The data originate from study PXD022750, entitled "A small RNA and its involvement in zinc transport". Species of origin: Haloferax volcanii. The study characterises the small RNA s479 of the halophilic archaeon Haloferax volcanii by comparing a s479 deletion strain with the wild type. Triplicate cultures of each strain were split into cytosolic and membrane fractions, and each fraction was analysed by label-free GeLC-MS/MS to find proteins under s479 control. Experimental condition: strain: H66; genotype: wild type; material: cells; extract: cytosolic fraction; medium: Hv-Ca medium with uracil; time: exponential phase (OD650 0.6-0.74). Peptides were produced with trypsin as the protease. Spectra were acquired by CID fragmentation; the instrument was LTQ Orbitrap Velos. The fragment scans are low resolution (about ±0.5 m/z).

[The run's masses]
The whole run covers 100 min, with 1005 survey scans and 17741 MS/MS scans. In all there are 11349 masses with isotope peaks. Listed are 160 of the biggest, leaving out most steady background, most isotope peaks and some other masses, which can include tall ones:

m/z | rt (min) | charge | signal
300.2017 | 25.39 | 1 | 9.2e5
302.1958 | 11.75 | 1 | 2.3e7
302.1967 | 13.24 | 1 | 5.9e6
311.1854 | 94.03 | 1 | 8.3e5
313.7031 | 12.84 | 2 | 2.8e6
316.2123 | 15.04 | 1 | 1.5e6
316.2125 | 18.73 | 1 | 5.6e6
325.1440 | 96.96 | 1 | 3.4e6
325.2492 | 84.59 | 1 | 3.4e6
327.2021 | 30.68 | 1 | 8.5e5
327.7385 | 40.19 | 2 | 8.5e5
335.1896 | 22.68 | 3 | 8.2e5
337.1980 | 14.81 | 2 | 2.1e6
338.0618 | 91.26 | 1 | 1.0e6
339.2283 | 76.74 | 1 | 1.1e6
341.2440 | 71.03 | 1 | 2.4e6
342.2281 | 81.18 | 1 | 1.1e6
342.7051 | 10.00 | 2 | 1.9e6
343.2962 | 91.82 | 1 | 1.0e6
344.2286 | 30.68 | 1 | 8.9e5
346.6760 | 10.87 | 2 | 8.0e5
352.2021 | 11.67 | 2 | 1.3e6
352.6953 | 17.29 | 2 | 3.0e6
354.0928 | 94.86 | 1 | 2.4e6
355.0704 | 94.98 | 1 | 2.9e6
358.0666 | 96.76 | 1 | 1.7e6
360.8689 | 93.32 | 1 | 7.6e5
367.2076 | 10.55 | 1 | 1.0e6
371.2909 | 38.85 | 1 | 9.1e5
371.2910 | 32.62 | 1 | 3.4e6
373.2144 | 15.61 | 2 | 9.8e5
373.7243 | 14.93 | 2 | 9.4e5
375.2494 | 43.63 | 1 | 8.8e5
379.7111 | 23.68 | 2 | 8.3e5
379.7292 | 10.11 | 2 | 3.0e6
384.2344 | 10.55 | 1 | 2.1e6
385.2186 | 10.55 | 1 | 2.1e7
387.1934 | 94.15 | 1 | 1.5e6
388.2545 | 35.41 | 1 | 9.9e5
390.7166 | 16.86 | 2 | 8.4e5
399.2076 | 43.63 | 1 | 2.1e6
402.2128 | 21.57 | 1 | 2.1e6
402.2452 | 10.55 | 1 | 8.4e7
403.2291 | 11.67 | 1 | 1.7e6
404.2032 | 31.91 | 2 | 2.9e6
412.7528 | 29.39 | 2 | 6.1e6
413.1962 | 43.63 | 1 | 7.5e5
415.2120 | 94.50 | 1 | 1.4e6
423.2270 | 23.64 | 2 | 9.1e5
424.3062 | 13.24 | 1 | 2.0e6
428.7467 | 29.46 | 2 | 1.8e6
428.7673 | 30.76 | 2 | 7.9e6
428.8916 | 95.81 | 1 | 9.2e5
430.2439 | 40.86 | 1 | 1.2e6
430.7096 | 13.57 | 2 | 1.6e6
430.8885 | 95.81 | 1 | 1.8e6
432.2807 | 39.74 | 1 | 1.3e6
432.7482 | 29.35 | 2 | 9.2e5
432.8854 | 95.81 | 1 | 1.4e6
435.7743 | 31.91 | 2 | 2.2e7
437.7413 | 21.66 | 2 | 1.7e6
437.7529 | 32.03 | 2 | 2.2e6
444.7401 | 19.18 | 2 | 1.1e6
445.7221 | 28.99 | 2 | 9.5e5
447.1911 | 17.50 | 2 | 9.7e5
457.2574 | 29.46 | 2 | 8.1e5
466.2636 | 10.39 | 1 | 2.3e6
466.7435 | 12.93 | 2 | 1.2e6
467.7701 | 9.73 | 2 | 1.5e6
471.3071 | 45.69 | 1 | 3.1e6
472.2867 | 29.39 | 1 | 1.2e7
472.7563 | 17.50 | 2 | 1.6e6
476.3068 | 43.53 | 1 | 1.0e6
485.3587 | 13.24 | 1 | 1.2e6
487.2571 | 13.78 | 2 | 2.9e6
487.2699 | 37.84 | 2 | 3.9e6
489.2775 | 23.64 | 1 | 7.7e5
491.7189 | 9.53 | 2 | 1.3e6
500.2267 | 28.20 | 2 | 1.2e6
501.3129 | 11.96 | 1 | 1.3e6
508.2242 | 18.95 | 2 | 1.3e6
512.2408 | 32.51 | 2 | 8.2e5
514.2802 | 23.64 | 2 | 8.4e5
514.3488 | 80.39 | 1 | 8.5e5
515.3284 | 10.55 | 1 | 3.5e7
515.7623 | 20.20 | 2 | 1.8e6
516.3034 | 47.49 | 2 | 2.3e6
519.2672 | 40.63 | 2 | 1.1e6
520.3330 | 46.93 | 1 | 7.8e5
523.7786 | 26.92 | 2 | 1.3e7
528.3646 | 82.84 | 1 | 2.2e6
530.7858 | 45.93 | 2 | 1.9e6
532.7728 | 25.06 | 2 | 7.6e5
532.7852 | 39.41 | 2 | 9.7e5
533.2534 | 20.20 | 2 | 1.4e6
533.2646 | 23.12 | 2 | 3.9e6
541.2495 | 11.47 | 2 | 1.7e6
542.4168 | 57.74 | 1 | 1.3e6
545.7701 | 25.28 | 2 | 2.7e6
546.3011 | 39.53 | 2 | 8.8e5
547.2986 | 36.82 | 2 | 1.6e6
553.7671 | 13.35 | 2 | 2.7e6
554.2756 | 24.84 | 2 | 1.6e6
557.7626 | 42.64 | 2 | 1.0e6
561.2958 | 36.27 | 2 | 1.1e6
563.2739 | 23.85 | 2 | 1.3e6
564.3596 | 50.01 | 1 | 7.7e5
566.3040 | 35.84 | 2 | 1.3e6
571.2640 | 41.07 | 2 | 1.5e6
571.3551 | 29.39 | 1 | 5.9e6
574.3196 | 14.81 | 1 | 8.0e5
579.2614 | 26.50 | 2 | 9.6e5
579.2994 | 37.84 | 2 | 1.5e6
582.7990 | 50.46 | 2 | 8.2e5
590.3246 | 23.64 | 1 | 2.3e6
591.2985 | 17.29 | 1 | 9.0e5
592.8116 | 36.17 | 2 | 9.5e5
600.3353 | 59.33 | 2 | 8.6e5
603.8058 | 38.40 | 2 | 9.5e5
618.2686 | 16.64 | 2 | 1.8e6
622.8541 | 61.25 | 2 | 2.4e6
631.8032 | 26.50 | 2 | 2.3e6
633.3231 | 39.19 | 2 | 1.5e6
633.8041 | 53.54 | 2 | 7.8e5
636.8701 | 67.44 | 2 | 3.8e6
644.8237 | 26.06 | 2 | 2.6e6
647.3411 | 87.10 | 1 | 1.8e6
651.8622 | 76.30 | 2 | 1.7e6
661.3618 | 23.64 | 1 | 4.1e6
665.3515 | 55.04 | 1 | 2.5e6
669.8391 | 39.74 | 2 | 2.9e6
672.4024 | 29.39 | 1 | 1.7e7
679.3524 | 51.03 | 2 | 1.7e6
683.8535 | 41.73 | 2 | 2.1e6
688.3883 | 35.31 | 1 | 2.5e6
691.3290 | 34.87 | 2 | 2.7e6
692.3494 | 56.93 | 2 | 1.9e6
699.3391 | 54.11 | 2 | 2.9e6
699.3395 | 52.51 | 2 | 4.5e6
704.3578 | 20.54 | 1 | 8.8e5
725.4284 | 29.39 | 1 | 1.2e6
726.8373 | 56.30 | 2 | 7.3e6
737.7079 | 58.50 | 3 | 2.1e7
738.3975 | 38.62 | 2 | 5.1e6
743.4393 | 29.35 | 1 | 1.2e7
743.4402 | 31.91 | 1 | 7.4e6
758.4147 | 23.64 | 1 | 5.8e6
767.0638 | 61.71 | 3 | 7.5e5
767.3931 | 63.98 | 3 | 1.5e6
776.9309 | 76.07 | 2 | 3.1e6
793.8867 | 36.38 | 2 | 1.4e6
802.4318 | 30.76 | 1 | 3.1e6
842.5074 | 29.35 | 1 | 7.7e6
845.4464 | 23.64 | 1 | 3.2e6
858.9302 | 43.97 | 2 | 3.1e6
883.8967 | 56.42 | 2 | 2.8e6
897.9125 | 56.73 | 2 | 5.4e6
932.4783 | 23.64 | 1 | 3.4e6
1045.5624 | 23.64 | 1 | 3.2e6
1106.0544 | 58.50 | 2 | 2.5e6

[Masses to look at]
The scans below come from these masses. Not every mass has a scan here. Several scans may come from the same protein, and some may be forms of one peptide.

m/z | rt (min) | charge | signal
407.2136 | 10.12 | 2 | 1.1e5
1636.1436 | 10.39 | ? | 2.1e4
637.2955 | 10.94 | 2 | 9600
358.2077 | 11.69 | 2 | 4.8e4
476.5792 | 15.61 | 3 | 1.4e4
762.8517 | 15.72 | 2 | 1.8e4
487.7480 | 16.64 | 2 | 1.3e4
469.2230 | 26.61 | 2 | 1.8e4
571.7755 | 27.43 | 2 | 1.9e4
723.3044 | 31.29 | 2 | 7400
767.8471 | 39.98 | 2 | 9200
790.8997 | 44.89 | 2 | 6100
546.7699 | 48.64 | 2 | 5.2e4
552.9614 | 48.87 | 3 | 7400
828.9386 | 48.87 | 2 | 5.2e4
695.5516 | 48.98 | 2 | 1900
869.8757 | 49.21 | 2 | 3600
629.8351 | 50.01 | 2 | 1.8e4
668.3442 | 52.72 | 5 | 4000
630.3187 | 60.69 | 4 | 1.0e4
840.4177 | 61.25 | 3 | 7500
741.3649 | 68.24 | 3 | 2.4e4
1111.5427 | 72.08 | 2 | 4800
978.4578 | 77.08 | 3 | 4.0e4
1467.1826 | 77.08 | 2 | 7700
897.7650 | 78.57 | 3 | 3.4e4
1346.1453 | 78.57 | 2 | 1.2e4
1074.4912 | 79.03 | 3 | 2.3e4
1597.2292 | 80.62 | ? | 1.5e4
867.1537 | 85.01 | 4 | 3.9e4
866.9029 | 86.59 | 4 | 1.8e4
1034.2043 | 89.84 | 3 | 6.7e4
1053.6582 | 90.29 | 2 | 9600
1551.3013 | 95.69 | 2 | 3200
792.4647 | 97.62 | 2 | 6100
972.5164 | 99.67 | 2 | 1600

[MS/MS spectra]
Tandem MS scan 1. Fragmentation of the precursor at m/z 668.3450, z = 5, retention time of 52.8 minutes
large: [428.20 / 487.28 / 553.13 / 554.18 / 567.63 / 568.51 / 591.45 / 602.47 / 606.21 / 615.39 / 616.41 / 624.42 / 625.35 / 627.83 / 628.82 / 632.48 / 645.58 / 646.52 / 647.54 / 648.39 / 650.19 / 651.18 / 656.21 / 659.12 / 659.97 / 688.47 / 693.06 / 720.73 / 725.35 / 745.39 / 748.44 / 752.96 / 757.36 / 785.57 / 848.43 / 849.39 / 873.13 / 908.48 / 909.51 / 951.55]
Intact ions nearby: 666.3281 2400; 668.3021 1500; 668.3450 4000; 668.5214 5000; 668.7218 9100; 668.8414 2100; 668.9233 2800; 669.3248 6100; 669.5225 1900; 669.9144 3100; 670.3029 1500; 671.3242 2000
Matches: unassigned

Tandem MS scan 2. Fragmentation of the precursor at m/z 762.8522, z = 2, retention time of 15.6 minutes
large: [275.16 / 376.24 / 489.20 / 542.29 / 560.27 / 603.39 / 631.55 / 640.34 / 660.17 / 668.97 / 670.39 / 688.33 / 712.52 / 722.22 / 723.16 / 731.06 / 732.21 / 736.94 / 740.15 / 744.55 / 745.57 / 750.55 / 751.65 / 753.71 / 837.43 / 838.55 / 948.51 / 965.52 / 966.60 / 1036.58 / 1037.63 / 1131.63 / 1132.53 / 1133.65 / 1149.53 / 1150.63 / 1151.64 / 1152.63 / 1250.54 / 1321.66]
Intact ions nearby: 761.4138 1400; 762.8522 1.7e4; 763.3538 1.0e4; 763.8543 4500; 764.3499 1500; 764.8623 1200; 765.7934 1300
Matches:
* TSGQDAQSM(+15.99)NITAGK (prob. 0.99)
Source protein: Thermosome subunit 1 (cct1, O30561)
Ions assigned: y8 at 837.43, y9 at 965.52, y4 at 376.24, y13^2 at 668.97, y10 at 1036.58, y11 at 1151.64, b11 at 1149.53, y7 at 750.55, y8 isotope at 838.55, precursor-H2O^2 at 753.71, y11 isotope at 1152.63, y6 at 603.39, b5 at 489.20, y10 isotope at 1037.63, b11 isotope at 1150.63, b7 at 688.33, y9 isotope at 966.60, b11-NH3 at 1132.53, y12^2 at 640.34, y7 isotope at 751.65, b13 at 1321.66, b7-H2O at 670.39, y9-NH3 at 948.51, y12-H2O^2 at 631.55, b6-H2O at 542.29, y14^2 at 712.52, b12 at 1250.54, y3 at 275.16, b6 at 560.27, b11-NH3 isotope at 1133.65

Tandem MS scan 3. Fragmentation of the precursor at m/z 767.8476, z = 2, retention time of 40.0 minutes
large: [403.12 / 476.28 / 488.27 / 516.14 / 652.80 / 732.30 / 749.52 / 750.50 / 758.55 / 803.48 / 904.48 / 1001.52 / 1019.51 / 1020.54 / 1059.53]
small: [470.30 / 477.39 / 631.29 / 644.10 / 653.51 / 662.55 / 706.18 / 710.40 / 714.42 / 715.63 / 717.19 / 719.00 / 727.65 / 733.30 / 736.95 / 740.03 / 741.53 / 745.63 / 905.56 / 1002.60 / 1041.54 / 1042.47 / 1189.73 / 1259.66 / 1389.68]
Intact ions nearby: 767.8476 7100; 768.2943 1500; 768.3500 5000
Matches:
* DDDGIDTNNVSIEK (prob. 0.99)
Source protein: Thermosome subunit 1 (cct1, O30561)
Ions assigned: y9 at 1019.51, y9 isotope at 1020.54, y4 at 476.28, b10 at 1059.53, y8 at 904.48, b5 at 516.14, y7 at 803.48, a5 at 488.27, b4 at 403.12, b7 at 732.30, y9-H2O at 1001.52, y12^2 at 652.80, y11 at 1189.73, b10-NH3 at 1042.47, b7-H2O at 714.42, y9-H2O isotope at 1002.60, y13^2 at 710.40, b6 at 631.29, y8 isotope at 905.56, b7 isotope at 733.30, b12 at 1259.66, y4 isotope at 477.39, b10-H2O at 1041.54

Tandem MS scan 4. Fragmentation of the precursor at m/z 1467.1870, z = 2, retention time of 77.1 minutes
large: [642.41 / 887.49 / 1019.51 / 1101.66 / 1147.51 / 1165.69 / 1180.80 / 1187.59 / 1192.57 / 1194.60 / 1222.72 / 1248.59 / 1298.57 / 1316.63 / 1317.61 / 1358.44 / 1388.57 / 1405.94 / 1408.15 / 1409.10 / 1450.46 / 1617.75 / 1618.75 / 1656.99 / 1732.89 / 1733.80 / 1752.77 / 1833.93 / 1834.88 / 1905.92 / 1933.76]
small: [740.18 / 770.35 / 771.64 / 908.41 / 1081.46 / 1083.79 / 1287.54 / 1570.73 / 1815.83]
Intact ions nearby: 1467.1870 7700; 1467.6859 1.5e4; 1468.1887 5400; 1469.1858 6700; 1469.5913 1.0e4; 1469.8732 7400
Matches:
* ETEIDAEVNVTDPDQLQQFLDQEEK (prob. 0.90)
Source protein: Thermosome subunit 1 (cct1, O30561)
Ions assigned: y13 isotope at 1618.75, y13 at 1617.75, y14 at 1732.89, y15 isotope at 1834.88, y15 at 1833.93, y14 isotope at 1733.80, b8 at 887.49, b12 at 1316.63, b16-NH3 at 1752.77, b12-H2O at 1298.57, y11 at 1405.94, y9-NH3 at 1147.51, y8-NH3 at 1019.51, b12 isotope at 1317.61, y15-H2O at 1815.83, b7-H2O at 770.35, y7 at 908.41

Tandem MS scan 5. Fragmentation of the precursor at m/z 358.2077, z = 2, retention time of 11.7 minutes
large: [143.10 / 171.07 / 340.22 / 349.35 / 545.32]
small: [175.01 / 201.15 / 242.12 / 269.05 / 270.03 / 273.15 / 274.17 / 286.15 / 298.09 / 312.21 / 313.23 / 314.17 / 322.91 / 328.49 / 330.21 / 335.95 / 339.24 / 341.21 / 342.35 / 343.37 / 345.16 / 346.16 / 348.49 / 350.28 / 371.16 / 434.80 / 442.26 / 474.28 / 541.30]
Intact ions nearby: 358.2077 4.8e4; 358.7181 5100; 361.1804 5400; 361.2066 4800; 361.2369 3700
Matches:
* AVAEAVR (prob. 0.99)
Source protein: Thermosome subunit 1 (cct1, O30561) (or a close relative)
Ions assigned: y5 at 545.32, b2 at 171.07, a2 at 143.10, precursor-H2O^2 at 349.35, y4 at 474.28, y3 at 345.16, y5^2 at 273.15, b3 at 242.12, y6^2 at 322.91, b4 at 371.16, y2 at 274.17

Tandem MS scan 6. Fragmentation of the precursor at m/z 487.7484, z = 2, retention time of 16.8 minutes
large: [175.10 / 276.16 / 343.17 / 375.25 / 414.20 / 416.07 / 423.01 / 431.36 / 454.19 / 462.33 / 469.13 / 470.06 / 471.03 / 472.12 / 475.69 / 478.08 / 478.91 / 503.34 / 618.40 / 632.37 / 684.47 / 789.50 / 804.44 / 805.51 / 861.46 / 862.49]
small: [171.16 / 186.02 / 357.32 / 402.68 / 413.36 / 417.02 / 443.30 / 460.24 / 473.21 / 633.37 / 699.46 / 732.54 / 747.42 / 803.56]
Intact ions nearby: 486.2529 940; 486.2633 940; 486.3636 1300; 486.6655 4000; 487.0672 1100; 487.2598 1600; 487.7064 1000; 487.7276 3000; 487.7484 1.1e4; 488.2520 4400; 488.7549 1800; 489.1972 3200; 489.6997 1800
Matches:
* IEQVDNTR (prob. 0.90)
Source protein: DUF21 domain-containing protein (FQA18_13585, A0A6C0UNB9)
Ions assigned: precursor-H2O^2 at 478.91, b4 at 470.06, y7 at 861.46, y2 at 276.16, b4 isotope at 471.03, a3 at 343.17, y7 isotope at 862.49, y1 at 175.10, y7^2 at 431.36, b6 at 699.46, y6 at 732.54

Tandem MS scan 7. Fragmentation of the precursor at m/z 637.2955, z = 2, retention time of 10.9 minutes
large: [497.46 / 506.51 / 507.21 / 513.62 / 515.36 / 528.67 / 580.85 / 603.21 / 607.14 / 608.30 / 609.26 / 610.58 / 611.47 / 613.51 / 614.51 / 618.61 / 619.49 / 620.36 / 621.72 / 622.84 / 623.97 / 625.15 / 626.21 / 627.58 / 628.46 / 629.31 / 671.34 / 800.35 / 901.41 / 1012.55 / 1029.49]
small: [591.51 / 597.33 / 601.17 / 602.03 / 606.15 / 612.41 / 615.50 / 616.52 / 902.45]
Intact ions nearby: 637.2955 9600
Matches:
* LMQTEDNTGHK (prob. 0.99)
Source protein: Small ribosomal subunit protein uS7 (rps7, A0A8T5C136)
Ions assigned: precursor-H2O^2 at 628.46, y8 at 901.41, y10^2 at 580.85, b5 at 603.21, y9^2 at 515.36, y7 at 800.35, y9 at 1029.49, y6 at 671.34, y8 isotope at 902.45

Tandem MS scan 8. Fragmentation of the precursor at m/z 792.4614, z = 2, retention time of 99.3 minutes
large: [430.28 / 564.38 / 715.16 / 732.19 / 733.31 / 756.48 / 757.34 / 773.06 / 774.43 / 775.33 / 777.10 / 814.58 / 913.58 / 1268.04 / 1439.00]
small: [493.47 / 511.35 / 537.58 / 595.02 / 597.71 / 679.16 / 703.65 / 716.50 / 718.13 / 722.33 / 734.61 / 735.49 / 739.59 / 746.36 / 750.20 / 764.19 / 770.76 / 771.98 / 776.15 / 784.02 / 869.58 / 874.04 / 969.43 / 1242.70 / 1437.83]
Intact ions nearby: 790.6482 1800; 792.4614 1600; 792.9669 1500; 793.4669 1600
Matches:
* DLLSELVVDAVLAVK (prob. 0.90)
Source protein: Thermosome subunit 1 (cct1, O30561)
Ions assigned: y7 at 715.16, y8 at 814.58, y9 at 913.58, y4 at 430.28, b8 at 869.58, y12 at 1242.70, y5-H2O at 511.35, b14 at 1437.83

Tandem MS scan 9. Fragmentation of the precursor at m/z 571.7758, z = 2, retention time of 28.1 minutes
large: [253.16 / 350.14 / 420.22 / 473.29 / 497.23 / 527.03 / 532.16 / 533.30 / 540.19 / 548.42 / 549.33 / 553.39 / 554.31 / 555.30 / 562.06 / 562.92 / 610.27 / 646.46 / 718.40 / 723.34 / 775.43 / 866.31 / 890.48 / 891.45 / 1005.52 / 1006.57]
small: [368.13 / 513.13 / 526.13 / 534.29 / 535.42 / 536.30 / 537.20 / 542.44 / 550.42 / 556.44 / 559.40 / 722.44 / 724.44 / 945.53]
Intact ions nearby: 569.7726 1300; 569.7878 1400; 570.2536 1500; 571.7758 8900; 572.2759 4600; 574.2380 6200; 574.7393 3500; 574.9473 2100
Matches:
* HDDELLSTGR (prob. 0.99)
Source protein: FAD synthase (ribL, D4GVJ2)
Ions assigned: precursor-H2O^2 at 562.92, y8 at 890.48, y9 at 1005.52, y5 at 533.30, y4 at 420.22, b2 at 253.16, y6 at 646.46, y9 isotope at 1006.57, y8 isotope at 891.45, y7 at 775.43, b4 at 497.23, b5 at 610.27, b6 at 723.34, b3-H2O at 350.14, b3 at 368.13, b6 isotope at 724.44, y5 isotope at 534.29

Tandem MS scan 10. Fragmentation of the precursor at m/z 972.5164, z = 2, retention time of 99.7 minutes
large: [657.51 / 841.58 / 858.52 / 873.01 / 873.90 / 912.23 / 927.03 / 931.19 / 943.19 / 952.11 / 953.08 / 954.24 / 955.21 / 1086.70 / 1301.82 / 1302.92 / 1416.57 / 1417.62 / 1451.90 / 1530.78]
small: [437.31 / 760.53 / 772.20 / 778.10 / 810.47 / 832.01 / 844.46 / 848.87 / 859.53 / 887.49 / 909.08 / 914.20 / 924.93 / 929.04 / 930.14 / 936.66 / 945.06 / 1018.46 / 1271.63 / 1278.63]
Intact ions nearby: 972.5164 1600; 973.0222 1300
Matches:
* VVGGTIDN(+0.98)SELVEGVIVDK (prob. 0.30)
* VVGGTIDNSELVEGVIVDK isolated at M+1 (prob. 0.30)
* another sequence or form (prob. 0.40)
The 1 Da shift has two readings: isotope or deamidation.
Source protein: Thermosome subunit 1 (cct1, O30561), if the peptide is right
Ions assigned, taking the likeliest candidate: y13 at 1417.62, y8 at 858.52, y14 at 1530.78, y8-NH3 at 841.58, y12 at 1302.92, b11 at 1086.70, y8 isotope at 859.53, b9 at 844.46, y18-H2O^2 at 914.20

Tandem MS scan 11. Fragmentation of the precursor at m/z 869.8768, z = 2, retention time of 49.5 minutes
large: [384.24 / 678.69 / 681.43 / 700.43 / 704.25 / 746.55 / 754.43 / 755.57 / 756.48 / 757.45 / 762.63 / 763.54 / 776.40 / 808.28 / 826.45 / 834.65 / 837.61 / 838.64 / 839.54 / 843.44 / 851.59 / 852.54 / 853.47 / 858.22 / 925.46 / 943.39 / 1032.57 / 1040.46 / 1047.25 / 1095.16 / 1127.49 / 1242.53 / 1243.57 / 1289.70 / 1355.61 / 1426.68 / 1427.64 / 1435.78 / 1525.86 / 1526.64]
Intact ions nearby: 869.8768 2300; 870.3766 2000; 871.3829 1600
Matches:
* NVVALDSDEDDFDER (prob. 0.99)
Source protein: Hydantoinase B/oxoprolinase family protein (JK351_17780, A0A8T5C564)
Ions assigned: y13^2 at 763.54, y10 at 1242.53, y9 at 1127.49, y12 at 1426.68, y10 isotope at 1243.57, y8 at 1040.46, y7 at 925.46, y12 isotope at 1427.64, y11 at 1355.61, b4 at 384.24, b13 at 1435.78, y13 at 1525.86, y5 or b7-H2O at 681.43, b9 at 943.39, y11^2 at 678.69, y13-H2O^2 at 754.43

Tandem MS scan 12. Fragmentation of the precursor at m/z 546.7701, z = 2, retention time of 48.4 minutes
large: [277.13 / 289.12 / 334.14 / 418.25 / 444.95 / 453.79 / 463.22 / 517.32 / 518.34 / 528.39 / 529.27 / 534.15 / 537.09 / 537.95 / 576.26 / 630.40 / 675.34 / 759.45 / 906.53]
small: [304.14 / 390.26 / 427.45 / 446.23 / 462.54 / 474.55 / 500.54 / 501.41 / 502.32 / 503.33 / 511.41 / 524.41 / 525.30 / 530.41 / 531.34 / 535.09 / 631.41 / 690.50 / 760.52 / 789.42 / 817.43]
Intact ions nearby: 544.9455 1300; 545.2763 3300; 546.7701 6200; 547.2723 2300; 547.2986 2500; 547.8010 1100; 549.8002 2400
Matches:
* DAFEIVNER (prob. 0.99)
Source protein: Small ribosomal subunit protein uS7 (rps7, A0A8T5C136)
Ions assigned: y4 at 517.32, y7^2 at 453.79, y5 at 630.40, y6 at 759.45, b5 at 576.26, y3 at 418.25, b4 at 463.22, b6 at 675.34, precursor-H2O^2 at 537.95, y7 at 906.53, y7-H2O^2 at 444.95, b3 at 334.14, y4 isotope at 518.34, y2 at 304.14, b7 at 789.42, y5 isotope at 631.41, y6 isotope at 760.52, b4-NH3 at 446.23

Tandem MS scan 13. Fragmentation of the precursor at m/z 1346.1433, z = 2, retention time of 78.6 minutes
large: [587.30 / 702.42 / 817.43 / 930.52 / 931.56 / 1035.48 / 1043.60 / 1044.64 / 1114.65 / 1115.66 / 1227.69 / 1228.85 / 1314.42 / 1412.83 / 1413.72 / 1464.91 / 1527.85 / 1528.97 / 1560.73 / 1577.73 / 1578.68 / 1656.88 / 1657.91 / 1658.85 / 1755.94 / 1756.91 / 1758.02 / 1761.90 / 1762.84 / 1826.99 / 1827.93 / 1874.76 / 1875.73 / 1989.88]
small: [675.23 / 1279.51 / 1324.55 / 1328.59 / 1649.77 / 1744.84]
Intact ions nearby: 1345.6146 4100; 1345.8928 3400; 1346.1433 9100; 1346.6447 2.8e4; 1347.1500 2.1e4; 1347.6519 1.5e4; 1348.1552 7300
Matches:
* VDENM(+15.99)PYAVEDANIAILDDALEVR (prob. 0.99)
Source protein: Thermosome subunit 1 (cct1, O30561)
Ions assigned: y10 at 1114.65, y8 at 930.52, y15 at 1656.88, y9 at 1043.60, y15 isotope at 1657.91, y10 isotope at 1115.66, y16 at 1755.94, y14 at 1527.85, b14 at 1577.73, y13 at 1412.83, y16 isotope at 1756.91, y14 isotope at 1528.97, y7 at 817.43, y17 at 1826.99, y8 isotope at 931.56, y5 or b5-H2O at 587.30, y17 isotope at 1827.93, y9 isotope at 1044.64, y11 at 1227.69, b16 at 1761.90, y6 at 702.42, y13 isotope at 1413.72, b14 isotope at 1578.68, b9 at 1035.48, b16 isotope at 1762.84, b14-NH3 at 1560.73, y11 isotope at 1228.85, b18 at 1989.88, b16-NH3 at 1744.84, b11 at 1279.51

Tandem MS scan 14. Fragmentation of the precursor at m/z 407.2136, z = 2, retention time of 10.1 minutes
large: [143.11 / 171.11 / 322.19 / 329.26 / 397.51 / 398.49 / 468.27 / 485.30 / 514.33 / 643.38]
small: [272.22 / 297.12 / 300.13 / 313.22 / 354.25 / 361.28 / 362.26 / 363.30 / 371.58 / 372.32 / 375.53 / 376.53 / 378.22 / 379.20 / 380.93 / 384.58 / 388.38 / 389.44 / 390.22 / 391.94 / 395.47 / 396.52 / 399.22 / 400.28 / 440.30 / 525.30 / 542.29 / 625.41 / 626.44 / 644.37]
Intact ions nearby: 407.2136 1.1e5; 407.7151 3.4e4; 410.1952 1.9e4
Matches:
* AVENAGPR (prob. 0.99)
Source protein: Small ribosomal subunit protein uS7 (rps7, A0A8T5C136)
Ions assigned: y6 at 643.38, y3 at 329.26, precursor-H2O^2 at 398.49, y5 at 514.33, b2 at 171.11, b5 at 485.30, a2 at 143.11, y6^2 at 322.19, b5-NH3 at 468.27, y4 at 400.28, y6 isotope at 644.37, b3 at 300.13, y6-H2O^2 at 313.22, b6 at 542.29, y6-NH3 at 626.44, b6-NH3 at 525.30

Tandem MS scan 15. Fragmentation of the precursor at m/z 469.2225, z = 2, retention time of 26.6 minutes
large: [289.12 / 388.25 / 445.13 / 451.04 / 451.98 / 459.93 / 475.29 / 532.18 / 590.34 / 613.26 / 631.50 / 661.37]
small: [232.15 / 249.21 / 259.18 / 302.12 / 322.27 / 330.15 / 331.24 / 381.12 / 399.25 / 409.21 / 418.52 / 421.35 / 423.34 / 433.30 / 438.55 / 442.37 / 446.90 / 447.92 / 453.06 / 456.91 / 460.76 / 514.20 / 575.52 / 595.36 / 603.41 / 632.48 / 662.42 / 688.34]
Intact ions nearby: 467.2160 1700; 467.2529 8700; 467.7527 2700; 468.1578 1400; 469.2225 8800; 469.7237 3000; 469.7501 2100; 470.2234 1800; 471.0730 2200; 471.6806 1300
Matches:
* EFADSVGGR (prob. 0.99)
Source protein: Thermosome subunit 1 (cct1, O30561)
Ions assigned: y3 at 289.12, precursor-H2O^2 at 459.93, b4-H2O at 445.13, y5 at 475.29, b5-H2O at 532.18, y4 at 388.25, y6 at 590.34, y7 at 661.37, b7-H2O at 688.34, y2 at 232.15, b3-H2O at 330.15, y7 isotope at 662.42, b2-H2O at 259.18, a2 at 249.21

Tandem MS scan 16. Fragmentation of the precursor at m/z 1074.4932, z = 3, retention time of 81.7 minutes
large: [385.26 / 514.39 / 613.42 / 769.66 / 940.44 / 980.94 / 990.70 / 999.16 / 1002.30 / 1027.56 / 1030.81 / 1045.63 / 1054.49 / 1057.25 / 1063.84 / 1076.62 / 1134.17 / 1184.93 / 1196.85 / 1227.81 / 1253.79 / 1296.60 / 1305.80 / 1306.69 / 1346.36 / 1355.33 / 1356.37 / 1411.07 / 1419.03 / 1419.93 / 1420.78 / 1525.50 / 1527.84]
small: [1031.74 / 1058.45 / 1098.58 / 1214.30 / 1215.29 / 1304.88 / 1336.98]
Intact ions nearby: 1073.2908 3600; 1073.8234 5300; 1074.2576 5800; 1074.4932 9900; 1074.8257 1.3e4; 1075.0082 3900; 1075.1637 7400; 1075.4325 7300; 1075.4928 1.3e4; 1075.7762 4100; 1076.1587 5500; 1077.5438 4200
Matches:
* HDGGEFAAGLDAYTGEVIDM(+15.99)EEEGVVEPLR (prob. 0.90)
Source protein: Thermosome subunit 1 (cct1, O30561)
Ions assigned: y4 at 514.39, y9 at 1027.56, y7 at 769.66, y3 at 385.26, y5 at 613.42, y20^2 at 1134.17, y19^2 at 1076.62

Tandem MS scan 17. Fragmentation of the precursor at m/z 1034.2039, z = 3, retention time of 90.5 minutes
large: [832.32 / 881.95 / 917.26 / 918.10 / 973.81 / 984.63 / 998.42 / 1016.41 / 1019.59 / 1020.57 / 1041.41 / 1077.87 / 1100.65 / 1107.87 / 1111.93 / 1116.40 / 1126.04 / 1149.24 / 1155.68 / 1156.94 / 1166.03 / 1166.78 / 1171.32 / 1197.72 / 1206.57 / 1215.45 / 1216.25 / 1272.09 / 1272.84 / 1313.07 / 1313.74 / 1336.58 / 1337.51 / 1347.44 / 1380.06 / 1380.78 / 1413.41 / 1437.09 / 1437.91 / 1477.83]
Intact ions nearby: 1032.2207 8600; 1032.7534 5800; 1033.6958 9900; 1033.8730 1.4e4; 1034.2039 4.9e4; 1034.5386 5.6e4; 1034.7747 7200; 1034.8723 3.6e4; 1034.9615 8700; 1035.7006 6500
Matches:
* DLLSELVVDAVLAVKDDDGIDTN(+0.98)NVSIEK (prob. 0.60)
* DLLSELVVDAVLAVKDDDGIDTNN(+0.98)VSIEK (prob. 0.25)
* another sequence or form (prob. 0.15)
The fragments leave the site open.
Source protein: Thermosome subunit 1 (cct1, O30561)
Ions assigned, taking the likeliest candidate: y22^2 at 1166.03, y23^2 at 1215.45, y26^2 at 1380.06, y9 at 1020.57, b25^2 at 1313.07, y24^2 at 1272.09, b20^2 at 1041.41, y21^2 at 1116.40, b22^2 at 1149.24, y15^2 at 832.32, y25^2 at 1336.58, y17^2 at 917.26, b19^2 or b9 at 984.63, y27^2 at 1437.09, b27^2 at 1413.41, y16^2 at 881.95, y18^2 at 973.81, b23^2 or y23-H2O^2 at 1206.57, b28^2 at 1477.83

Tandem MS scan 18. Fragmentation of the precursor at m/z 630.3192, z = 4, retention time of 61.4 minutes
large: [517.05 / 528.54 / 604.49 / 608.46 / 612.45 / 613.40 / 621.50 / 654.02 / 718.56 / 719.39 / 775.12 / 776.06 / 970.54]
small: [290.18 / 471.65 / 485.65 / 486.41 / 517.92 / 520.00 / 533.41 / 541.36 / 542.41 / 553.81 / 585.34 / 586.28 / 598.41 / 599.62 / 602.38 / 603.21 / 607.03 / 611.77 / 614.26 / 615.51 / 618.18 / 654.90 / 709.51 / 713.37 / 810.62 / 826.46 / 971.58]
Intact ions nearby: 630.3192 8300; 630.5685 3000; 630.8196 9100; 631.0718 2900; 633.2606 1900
Matches:
* AKEVLEDNAIEVTEDDRETLTK (prob. 0.90)
Source protein: Thermosome subunit 1 (cct1, O30561)
Ions assigned: y12^2 at 718.56, y13^2 at 775.12, y11^2 at 654.02, y13^3 at 517.05, y10^2 at 604.49, b9 at 970.54, y14^2 at 810.62, b10^2 at 542.41, b11^2 at 607.03, b9 isotope at 971.58, b5 at 541.36, y9^2 at 553.81

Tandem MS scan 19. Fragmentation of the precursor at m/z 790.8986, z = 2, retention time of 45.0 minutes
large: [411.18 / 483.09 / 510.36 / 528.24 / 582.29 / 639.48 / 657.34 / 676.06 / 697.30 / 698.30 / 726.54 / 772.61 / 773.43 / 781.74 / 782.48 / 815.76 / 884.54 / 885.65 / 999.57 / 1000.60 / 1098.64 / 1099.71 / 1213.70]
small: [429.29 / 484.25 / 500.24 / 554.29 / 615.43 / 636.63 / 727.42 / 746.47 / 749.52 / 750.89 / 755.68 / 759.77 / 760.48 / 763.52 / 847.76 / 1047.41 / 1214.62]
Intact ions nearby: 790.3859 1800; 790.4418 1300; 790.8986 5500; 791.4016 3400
Matches:
* (+42.01)-STHDVDPATVEVIR (prob. 0.99)
Source protein: Hydantoinase B/oxoprolinase family protein (JK351_17780, A0A8T5C564)
Ions assigned: y8 at 884.54, b6 at 697.30, y9 at 999.57, y8 isotope at 885.65, y12^2 at 676.06, b4 at 483.09, y10 at 1098.64, y11 at 1213.70, y9 isotope at 1000.60, b5 at 582.29, precursor-H2O^2 at 781.74, b6 isotope at 698.30, y13^2 at 726.54, y10 isotope at 1099.71, y11 isotope at 1214.62, b4 isotope at 484.25, b10-H2O at 1047.41, a5 at 554.29, y5 at 615.43, y9^2 at 500.24

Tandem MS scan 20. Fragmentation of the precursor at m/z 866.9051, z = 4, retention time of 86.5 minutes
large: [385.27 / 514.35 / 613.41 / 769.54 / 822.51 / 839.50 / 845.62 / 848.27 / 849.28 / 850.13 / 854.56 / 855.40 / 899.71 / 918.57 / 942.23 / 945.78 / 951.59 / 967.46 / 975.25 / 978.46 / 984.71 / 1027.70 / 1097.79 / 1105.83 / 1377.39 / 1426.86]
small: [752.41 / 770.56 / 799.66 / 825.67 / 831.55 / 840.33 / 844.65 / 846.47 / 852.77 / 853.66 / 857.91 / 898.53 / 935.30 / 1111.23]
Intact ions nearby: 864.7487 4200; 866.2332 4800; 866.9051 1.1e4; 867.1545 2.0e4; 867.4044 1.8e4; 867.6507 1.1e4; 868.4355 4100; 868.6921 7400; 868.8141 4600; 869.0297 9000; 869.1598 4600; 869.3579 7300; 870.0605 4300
Compared with scan 16, this peptide measures about 243.13 Da heavier. Shared peaks include that scan's y3, y4, y5 and y7.
Matches:
* SRHDGGEFAAGLDAYTGEVIDM(+15.99)EEEGVVEPLR (prob. 0.90)
Source protein: Thermosome subunit 1 (cct1, O30561)
Ions assigned: b28^3 at 984.71, y9 or b29^3 at 1027.70, b27^3 at 951.59, y4 at 514.35, b26^2 at 1377.39, b27^2 at 1426.86, y5 at 613.41, y3 at 385.27, b19^2 at 967.46, y7 at 769.54, b31^3 at 1097.79, b17-H2O^2 at 844.65, b17^2 at 853.66, y7-NH3 at 752.41, y8 at 898.53

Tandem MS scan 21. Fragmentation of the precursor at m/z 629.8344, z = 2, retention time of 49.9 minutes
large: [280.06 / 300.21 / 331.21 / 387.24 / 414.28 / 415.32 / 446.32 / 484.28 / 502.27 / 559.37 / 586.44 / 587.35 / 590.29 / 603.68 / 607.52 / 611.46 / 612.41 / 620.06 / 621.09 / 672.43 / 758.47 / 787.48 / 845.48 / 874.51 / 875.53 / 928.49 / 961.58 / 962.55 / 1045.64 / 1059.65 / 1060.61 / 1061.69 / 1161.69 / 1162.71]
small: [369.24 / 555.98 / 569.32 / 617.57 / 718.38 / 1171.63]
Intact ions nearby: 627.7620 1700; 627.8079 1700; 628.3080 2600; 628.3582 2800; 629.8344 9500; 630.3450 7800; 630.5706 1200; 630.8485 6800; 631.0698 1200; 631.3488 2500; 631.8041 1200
Matches:
* PTVSSDLLDGVR (prob. 0.99)
Source protein: AzlC family ABC transporter permease (FQA18_12355, A0A6C0UUP0)
Ions assigned: y9 at 961.58, y10 at 1060.61, precursor-H2O^2 at 621.09, y8 at 874.51, y9 isotope at 962.55, y10 isotope at 1061.69, y3 at 331.21, y7 at 787.48, y5 at 559.37, y6 at 672.43, b9 at 928.49, y4 at 446.32, b6 at 587.35, y11 at 1161.69, y8 isotope at 875.53, y11 isotope at 1162.71, b6-H2O at 569.32

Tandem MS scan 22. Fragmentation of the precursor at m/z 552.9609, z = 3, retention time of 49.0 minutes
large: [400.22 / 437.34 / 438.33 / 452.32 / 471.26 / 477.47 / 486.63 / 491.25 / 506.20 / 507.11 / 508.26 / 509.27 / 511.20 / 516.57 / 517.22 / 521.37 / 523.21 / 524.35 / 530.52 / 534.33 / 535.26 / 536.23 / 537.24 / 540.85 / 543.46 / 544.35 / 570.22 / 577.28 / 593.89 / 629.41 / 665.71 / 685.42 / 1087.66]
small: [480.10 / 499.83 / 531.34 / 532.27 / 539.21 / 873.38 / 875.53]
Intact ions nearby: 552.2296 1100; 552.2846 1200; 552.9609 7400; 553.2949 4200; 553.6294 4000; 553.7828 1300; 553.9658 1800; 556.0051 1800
Matches:
* YGGISVPQAVDVAPQR (prob. 0.90)
Source protein: Small ribosomal subunit protein uS7 (rps7, A0A8T5C136)
Ions assigned: y10^2 at 540.85, b11-H2O^2 at 535.26, b6 at 577.28, y6 at 685.42, y3 at 400.22, y4 at 471.26, b13^2 at 629.41, y5 at 570.22, b12^2 at 593.89, b9^2 at 437.34, b11 at 1087.66, b9 at 873.38

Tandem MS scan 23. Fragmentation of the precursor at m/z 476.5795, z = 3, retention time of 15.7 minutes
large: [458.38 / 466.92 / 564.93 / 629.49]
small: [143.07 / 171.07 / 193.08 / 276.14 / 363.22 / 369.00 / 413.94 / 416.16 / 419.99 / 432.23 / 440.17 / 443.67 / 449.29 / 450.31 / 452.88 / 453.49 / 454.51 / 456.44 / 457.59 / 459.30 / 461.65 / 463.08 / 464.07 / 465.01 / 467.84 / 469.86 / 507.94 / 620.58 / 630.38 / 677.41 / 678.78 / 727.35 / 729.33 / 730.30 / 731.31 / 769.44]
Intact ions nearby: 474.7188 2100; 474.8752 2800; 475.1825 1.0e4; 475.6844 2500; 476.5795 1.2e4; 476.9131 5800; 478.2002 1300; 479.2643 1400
Matches:
* AVENAGPREETVR (prob. 0.99)
Source protein: Small ribosomal subunit protein uS7 (rps7, A0A8T5C136)
Ions assigned: y11^2 at 629.49, y10^2 at 564.93, b2 at 171.07, y9^2 at 507.94, y7^2 at 443.67, a2 at 143.07

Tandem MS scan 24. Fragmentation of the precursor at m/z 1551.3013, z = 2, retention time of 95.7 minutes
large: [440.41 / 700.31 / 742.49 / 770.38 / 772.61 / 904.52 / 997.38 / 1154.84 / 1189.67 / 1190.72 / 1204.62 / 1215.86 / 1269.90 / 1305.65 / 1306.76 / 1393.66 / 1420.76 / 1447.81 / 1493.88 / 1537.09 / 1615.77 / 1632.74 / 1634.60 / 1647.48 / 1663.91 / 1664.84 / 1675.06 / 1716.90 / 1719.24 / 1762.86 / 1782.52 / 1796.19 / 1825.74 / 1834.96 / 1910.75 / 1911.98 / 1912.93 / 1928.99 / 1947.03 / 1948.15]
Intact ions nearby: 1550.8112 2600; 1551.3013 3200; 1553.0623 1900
Matches:
* DLLSELVVDAVLAVKDDDGIDTNN(+0.98)VSIEK isolated at M+1 (prob. 0.40)
* DLLSELVVDAVLAVKDDDGIDTN(+0.98)NVSIEK isolated at M+1 (prob. 0.35)
* another sequence or form (prob. 0.25)
Source protein: Thermosome subunit 1 (cct1, O30561), if the peptide is right
Ions assigned, taking the likeliest candidate: y11 at 1190.72, y15 at 1663.91, y23^2 at 1215.86, y16 at 1762.86, b7 at 770.38, y15 isotope at 1664.84, y18 isotope at 1948.15, b11 at 1154.84, y12 at 1305.65, y18 at 1947.03, a7 at 742.49, b17 at 1796.19, y12 isotope at 1306.76, y13 at 1420.76

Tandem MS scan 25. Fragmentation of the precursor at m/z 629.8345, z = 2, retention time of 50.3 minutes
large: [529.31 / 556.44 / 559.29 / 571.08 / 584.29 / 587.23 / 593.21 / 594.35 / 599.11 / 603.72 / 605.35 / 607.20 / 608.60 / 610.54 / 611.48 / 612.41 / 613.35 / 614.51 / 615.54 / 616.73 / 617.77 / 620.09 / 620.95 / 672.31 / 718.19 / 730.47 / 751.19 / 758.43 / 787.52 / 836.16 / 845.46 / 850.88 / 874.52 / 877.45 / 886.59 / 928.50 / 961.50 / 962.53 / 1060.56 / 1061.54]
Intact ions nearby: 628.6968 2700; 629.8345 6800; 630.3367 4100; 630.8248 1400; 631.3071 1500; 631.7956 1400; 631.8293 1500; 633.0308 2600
Same precursor as scan 21 and at about the same time. The peaks in common include scan 21's b6, b9, y5, y6, y7, y8, y9 and y10.
Matches:
* PTVSSDLLDGVR (prob. 0.99)
Source protein: AzlC family ABC transporter permease (FQA18_12355, A0A6C0UUP0)
Ions assigned: precursor-H2O^2 at 620.95, y9 at 961.50, y10 at 1060.56, y8 at 874.52, y6 at 672.31, y10 isotope at 1061.54, y9 isotope at 962.53, y5 at 559.29, y7 at 787.52, b6 at 587.23, b9 at 928.50

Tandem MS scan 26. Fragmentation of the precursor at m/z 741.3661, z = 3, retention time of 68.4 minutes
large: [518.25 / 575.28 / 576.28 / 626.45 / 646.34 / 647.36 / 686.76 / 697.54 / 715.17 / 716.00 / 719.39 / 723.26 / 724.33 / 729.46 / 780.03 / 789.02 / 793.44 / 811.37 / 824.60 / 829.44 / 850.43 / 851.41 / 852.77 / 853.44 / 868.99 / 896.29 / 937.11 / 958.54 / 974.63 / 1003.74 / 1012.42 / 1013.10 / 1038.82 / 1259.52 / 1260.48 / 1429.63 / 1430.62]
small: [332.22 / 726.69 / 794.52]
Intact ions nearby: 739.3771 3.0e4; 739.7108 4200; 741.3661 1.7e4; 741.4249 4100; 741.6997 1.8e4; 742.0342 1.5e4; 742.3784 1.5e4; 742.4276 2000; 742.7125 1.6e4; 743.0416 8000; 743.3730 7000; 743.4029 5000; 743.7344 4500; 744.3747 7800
Matches:
* VVSSLDDIEADDLGFAGSVGQK (prob. 0.99)
Source protein: Thermosome subunit 1 (cct1, O30561)
Ions assigned: y6 at 575.28, y9 at 850.43, b16^2 at 824.60, b15^2 at 789.02, y7 at 646.34, b12 at 1259.52, b19-H2O^2 at 937.11, y20^2 at 1012.42, b14^2 at 715.17, y8 at 793.44, b14 at 1429.63, b8 at 829.44, y9 isotope at 851.41, b20^2 at 974.63, b9 at 958.54, b13^2 at 686.76, y17^2 at 868.99, y7 isotope at 647.36, y5 at 518.25, y6 isotope at 576.28, b12 isotope at 1260.48, y14^2 at 697.54, b18^2 at 896.29, b21^2 at 1038.82, b14 isotope at 1430.62, b17^2 at 852.77, b15-H2O^2 at 780.03, y16^2 or b8-H2O at 811.37, y3 at 332.22, y8 isotope at 794.52

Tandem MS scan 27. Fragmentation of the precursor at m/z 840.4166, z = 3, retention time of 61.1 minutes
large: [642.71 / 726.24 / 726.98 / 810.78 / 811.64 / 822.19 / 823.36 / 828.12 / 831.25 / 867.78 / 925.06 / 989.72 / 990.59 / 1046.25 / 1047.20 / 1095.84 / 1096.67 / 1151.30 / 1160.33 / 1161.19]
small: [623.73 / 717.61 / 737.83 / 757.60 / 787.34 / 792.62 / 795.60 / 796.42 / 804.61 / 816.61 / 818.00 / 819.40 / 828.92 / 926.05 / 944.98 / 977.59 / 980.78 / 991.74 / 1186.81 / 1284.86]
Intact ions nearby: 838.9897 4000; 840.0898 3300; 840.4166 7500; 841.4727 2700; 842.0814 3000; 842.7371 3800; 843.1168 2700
Matches:
* AKEVLEDN(+0.98)AIEVTEDDRETLTK (prob. 0.55)
* AKEVLEDNAIEVTEDDRETLTK isolated at M+1 (prob. 0.05)
* another sequence or form (prob. 0.40)
The 1 Da shift has two readings: isotope or deamidation.
Source protein: Thermosome subunit 1 (cct1, O30561), if the peptide is right
Ions assigned, taking the likeliest candidate: y20^2 at 1160.33, y18^2 at 1046.25, y19^2 at 1095.84, y15^2 at 867.78, y8 at 977.59

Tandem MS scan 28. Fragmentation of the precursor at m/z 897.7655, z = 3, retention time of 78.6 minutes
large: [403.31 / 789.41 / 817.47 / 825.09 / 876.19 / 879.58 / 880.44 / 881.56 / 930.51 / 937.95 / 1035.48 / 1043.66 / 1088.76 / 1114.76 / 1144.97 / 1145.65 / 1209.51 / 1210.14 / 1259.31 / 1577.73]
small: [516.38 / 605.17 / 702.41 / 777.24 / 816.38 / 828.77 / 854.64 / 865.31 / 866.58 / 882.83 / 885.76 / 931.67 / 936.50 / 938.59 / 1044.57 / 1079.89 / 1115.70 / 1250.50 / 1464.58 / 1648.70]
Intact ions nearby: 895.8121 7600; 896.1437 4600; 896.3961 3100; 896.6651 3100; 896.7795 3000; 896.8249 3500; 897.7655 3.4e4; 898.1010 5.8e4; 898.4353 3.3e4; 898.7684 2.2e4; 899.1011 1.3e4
Same neutral mass as scan 13, in a different charge state and at about the same time. The peaks in common include that scan's b9, b14, y7, y8, y9 and y10.
Matches:
* VDENM(+15.99)PYAVEDANIAILDDALEVR (prob. 0.99)
Source protein: Thermosome subunit 1 (cct1, O30561)
Ions assigned: b23^2 at 1259.31, b14^2 at 789.41, y7 at 817.47, b15^2 at 825.09, b20^2 at 1088.76, b16^2 at 881.56, y8 at 930.51, b21^2 at 1144.97, y10 at 1114.76, y9 at 1043.66, b22^2 at 1209.51, b9 at 1035.48, b14 at 1577.73, b17^2 at 937.95, y3 at 403.31, y9 isotope at 1044.57, b5 at 605.17, b8 at 936.50, y8 isotope at 931.67, y4 at 516.38, b13 at 1464.58, b15 at 1648.70, y10 isotope at 1115.70, b7 at 865.31

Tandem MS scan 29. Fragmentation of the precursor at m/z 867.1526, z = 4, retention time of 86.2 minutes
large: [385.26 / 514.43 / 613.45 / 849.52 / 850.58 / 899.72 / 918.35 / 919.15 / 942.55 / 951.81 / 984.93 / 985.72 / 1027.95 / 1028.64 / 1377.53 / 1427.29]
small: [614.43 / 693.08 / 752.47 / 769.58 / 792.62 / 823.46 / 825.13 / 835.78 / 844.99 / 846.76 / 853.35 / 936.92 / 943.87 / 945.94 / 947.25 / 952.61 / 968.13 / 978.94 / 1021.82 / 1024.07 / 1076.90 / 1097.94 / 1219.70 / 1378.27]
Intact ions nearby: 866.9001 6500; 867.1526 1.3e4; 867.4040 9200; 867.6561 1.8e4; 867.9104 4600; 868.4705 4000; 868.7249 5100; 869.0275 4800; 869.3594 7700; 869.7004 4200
Matches:
* SRHDGGEFAAGLDAYTGEVIDM(+15.99)EEEGVVEPLR isolated at M+1 (prob. 0.35)
* another sequence or form (prob. 0.65)
Source protein: Thermosome subunit 1 (cct1, O30561), if the peptide is right
Ions assigned: b28^3 at 984.93, b29^3 at 1027.95, b27^3 at 951.81, y5 at 613.45, y4 at 514.43, b25^3 at 899.72, b18^2 at 918.35, b26^2 at 1377.53, b10 at 1028.64, y3 or y7^2 at 385.26, y7 at 769.58, b31^3 at 1097.94, y5 isotope at 614.43, b14^2 at 693.08, b20^2 at 1024.07, y19^2 at 1076.90, y7-NH3 at 752.47, b17^2 at 853.35, b16^2 at 825.13

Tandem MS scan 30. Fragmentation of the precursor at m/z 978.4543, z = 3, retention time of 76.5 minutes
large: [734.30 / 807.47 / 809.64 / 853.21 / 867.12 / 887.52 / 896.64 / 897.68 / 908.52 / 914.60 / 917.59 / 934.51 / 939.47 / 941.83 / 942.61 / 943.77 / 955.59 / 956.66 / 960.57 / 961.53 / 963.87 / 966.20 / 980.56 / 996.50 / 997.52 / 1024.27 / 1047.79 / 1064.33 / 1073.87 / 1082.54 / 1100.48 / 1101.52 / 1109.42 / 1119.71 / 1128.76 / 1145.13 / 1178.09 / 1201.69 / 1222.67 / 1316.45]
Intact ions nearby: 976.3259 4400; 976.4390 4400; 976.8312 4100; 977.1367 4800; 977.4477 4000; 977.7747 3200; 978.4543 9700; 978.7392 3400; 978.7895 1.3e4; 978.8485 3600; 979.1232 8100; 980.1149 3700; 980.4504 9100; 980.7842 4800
Same neutral mass as scan 4, at another charge. Shared peaks include scan 4's b8, b12 and y7.
Matches:
* ETEIDAEVNVTDPDQLQQFLDQEEK (prob. 0.90)
Source protein: Thermosome subunit 1 (cct1, O30561)
Ions assigned: y15^2 at 917.59, y17^2 at 1024.27, b10 at 1100.48, y13^2 at 809.64, y14^2 at 867.12, y7 at 908.52, b8 at 887.52, b12 at 1316.45, y18^2 at 1073.87, b10 isotope at 1101.52, b10-H2O at 1082.54

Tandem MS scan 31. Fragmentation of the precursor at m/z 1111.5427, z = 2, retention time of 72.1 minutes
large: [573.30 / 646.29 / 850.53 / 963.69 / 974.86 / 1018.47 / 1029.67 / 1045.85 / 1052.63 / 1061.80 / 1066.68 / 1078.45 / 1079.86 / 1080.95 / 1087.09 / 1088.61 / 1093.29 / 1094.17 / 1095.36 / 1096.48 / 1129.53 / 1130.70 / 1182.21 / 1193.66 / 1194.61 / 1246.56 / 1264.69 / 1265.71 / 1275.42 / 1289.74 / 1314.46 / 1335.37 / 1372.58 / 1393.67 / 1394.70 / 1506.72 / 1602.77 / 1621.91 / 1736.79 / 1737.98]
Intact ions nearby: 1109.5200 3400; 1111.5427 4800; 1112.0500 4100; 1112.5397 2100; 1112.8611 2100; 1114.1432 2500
Matches:
* VVSSLDDIEADDLGFAGSVGQK (prob. 0.99)
Source protein: Thermosome subunit 1 (cct1, O30561)
Ions assigned: y14 at 1393.67, y13 at 1264.69, y9 at 850.53, y11 at 1078.45, y12 at 1193.66, y14 isotope at 1394.70, y15 at 1506.72, b13 at 1372.58, y7 at 646.29, b10 at 1029.67, y10 at 963.69, y17 isotope at 1737.98, y13-H2O at 1246.56, a6 at 573.30, y17 at 1736.79, y13 isotope at 1265.71, y16 at 1621.91

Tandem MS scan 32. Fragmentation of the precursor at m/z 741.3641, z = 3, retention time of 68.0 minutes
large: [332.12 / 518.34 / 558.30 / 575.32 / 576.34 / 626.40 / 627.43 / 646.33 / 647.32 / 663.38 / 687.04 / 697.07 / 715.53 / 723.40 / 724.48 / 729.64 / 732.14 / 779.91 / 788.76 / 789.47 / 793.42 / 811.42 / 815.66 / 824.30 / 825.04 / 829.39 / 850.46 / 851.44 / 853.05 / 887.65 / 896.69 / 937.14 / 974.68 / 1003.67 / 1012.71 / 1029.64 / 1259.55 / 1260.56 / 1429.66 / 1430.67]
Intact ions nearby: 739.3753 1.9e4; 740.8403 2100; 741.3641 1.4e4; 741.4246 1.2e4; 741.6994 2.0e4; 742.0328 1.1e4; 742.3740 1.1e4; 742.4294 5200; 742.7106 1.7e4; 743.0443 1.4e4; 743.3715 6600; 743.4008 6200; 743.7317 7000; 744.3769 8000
The same precursor as scan 26 and at about the same time. Shared peaks include scan 26's b20^2, y3, y5, y6, y7, y8, y9 and y20^2.
Matches:
* VVSSLDDIEADDLGFAGSVGQK (prob. 0.99)
Source protein: Thermosome subunit 1 (cct1, O30561)
Ions assigned: y6 at 575.32, y20^2 at 1012.71, y9 at 850.46, y7 at 646.33, b14^2 at 715.53, b19-H2O^2 at 937.14, b16^2 at 824.30, b12 at 1259.55, y8 at 793.42, b20^2 at 974.68, b14 at 1429.66, b15^2 at 788.76, b8 at 829.39, y6 isotope at 576.34, b13^2 at 687.04, b17^2 at 853.05, y9 isotope at 851.44, y5 at 518.34, b12 isotope at 1260.56, y16^2 or b8-H2O at 811.42, b14 isotope at 1430.67, b16-H2O^2 at 815.66, y3 at 332.12, b21-H2O^2 or b10 at 1029.64, y7 isotope at 647.32, b18-H2O^2 at 887.65, y6-NH3 at 558.30, b15-H2O^2 at 779.91, b18^2 at 896.69

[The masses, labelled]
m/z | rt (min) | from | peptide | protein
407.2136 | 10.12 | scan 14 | AVENAGPR | rps7
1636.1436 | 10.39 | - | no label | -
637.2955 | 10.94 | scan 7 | LMQTEDNTGHK | rps7
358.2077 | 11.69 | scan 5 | AVAEAVR | cct1 (or a close relative)
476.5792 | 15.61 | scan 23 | AVENAGPREETVR | rps7
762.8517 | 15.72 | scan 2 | TSGQDAQSM(+15.99)NITAGK | cct1
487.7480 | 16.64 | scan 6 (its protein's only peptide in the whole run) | IEQVDNTR | DUF21 domain-containing protein (A0A6C0UNB9) (rests on one peptide)
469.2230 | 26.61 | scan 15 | EFADSVGGR | cct1
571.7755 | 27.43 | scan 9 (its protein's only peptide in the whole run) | HDDELLSTGR | ribL (rests on one peptide)
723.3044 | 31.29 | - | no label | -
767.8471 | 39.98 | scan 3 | DDDGIDTNNVSIEK | cct1
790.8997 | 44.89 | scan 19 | (+42.01)-STHDVDPATVEVIR | Hydantoinase B/oxoprolinase family protein (A0A8T5C564)
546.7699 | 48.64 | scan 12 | DAFEIVNER | rps7
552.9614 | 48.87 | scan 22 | YGGISVPQAVDVAPQR | rps7
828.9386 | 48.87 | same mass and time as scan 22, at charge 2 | YGGISVPQAVDVAPQR | rps7
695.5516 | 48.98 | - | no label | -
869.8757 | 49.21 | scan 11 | NVVALDSDEDDFDER | Hydantoinase B/oxoprolinase family protein (A0A8T5C564)
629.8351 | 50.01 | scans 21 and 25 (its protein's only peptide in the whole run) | PTVSSDLLDGVR | AzlC family ABC transporter permease (A0A6C0UUP0) (rests on one peptide)
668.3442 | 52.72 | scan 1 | no label | -
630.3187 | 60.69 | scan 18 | AKEVLEDNAIEVTEDDRETLTK | cct1
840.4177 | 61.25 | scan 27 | AKEVLEDN(+0.98)AIEVTEDDRETLTK (uncertain) | cct1, if the peptide is right
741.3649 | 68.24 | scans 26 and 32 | VVSSLDDIEADDLGFAGSVGQK | cct1
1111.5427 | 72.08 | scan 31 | VVSSLDDIEADDLGFAGSVGQK | cct1
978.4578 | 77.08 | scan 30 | ETEIDAEVNVTDPDQLQQFLDQEEK | cct1
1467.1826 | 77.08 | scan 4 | ETEIDAEVNVTDPDQLQQFLDQEEK | cct1
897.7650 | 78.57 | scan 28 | VDENM(+15.99)PYAVEDANIAILDDALEVR | cct1
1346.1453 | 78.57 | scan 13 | VDENM(+15.99)PYAVEDANIAILDDALEVR | cct1
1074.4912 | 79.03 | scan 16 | HDGGEFAAGLDAYTGEVIDM(+15.99)EEEGVVEPLR | cct1
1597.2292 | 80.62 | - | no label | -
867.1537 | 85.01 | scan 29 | SRHDGGEFAAGLDAYTGEVIDM(+15.99)EEEGVVEPLR isolated at M+1 (only a guess) | cct1, if the peptide is right
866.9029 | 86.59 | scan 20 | SRHDGGEFAAGLDAYTGEVIDM(+15.99)EEEGVVEPLR | cct1
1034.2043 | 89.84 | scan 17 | DLLSELVVDAVLAVKDDDGIDTN(+0.98)NVSIEK (site uncertain) | cct1
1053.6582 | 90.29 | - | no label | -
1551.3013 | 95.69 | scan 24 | DLLSELVVDAVLAVKDDDGIDTNN(+0.98)VSIEK isolated at M+1 (only a guess) | cct1, if the peptide is right
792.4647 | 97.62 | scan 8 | DLLSELVVDAVLAVK | cct1
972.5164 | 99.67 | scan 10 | VVGGTIDN(+0.98)SELVEGVIVDK (only a guess) | cct1, if the peptide is right

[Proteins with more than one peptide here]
- Scans 2, 3, 4, 5, 8, 13, 15, 16, 17, 18, 20, 26, 28, 30, 31 and 32: 12 peptides of Thermosome subunit 1 (cct1, O30561). These scans cover residues 21-42, 137-158, 174-202, 224-272, 330-351, 422-430 and 466-497 of its 560 residues. 1 of the peptides could also come from a close relative. Scans 10, 24, 27 and 29 may belong here too.
- Scans 7, 12, 14, 22 and 23: 5 peptides of Small ribosomal subunit protein uS7 (rps7, A0A8T5C136). These scans cover residues 76-86, 95-103, 115-127 and 130-145 of its 204 residues.
- Scans 11 and 19: 2 peptides of Hydantoinase B/oxoprolinase family protein (JK351_17780, A0A8T5C564). These scans cover residues 2-15 and 485-499 of its 591 residues.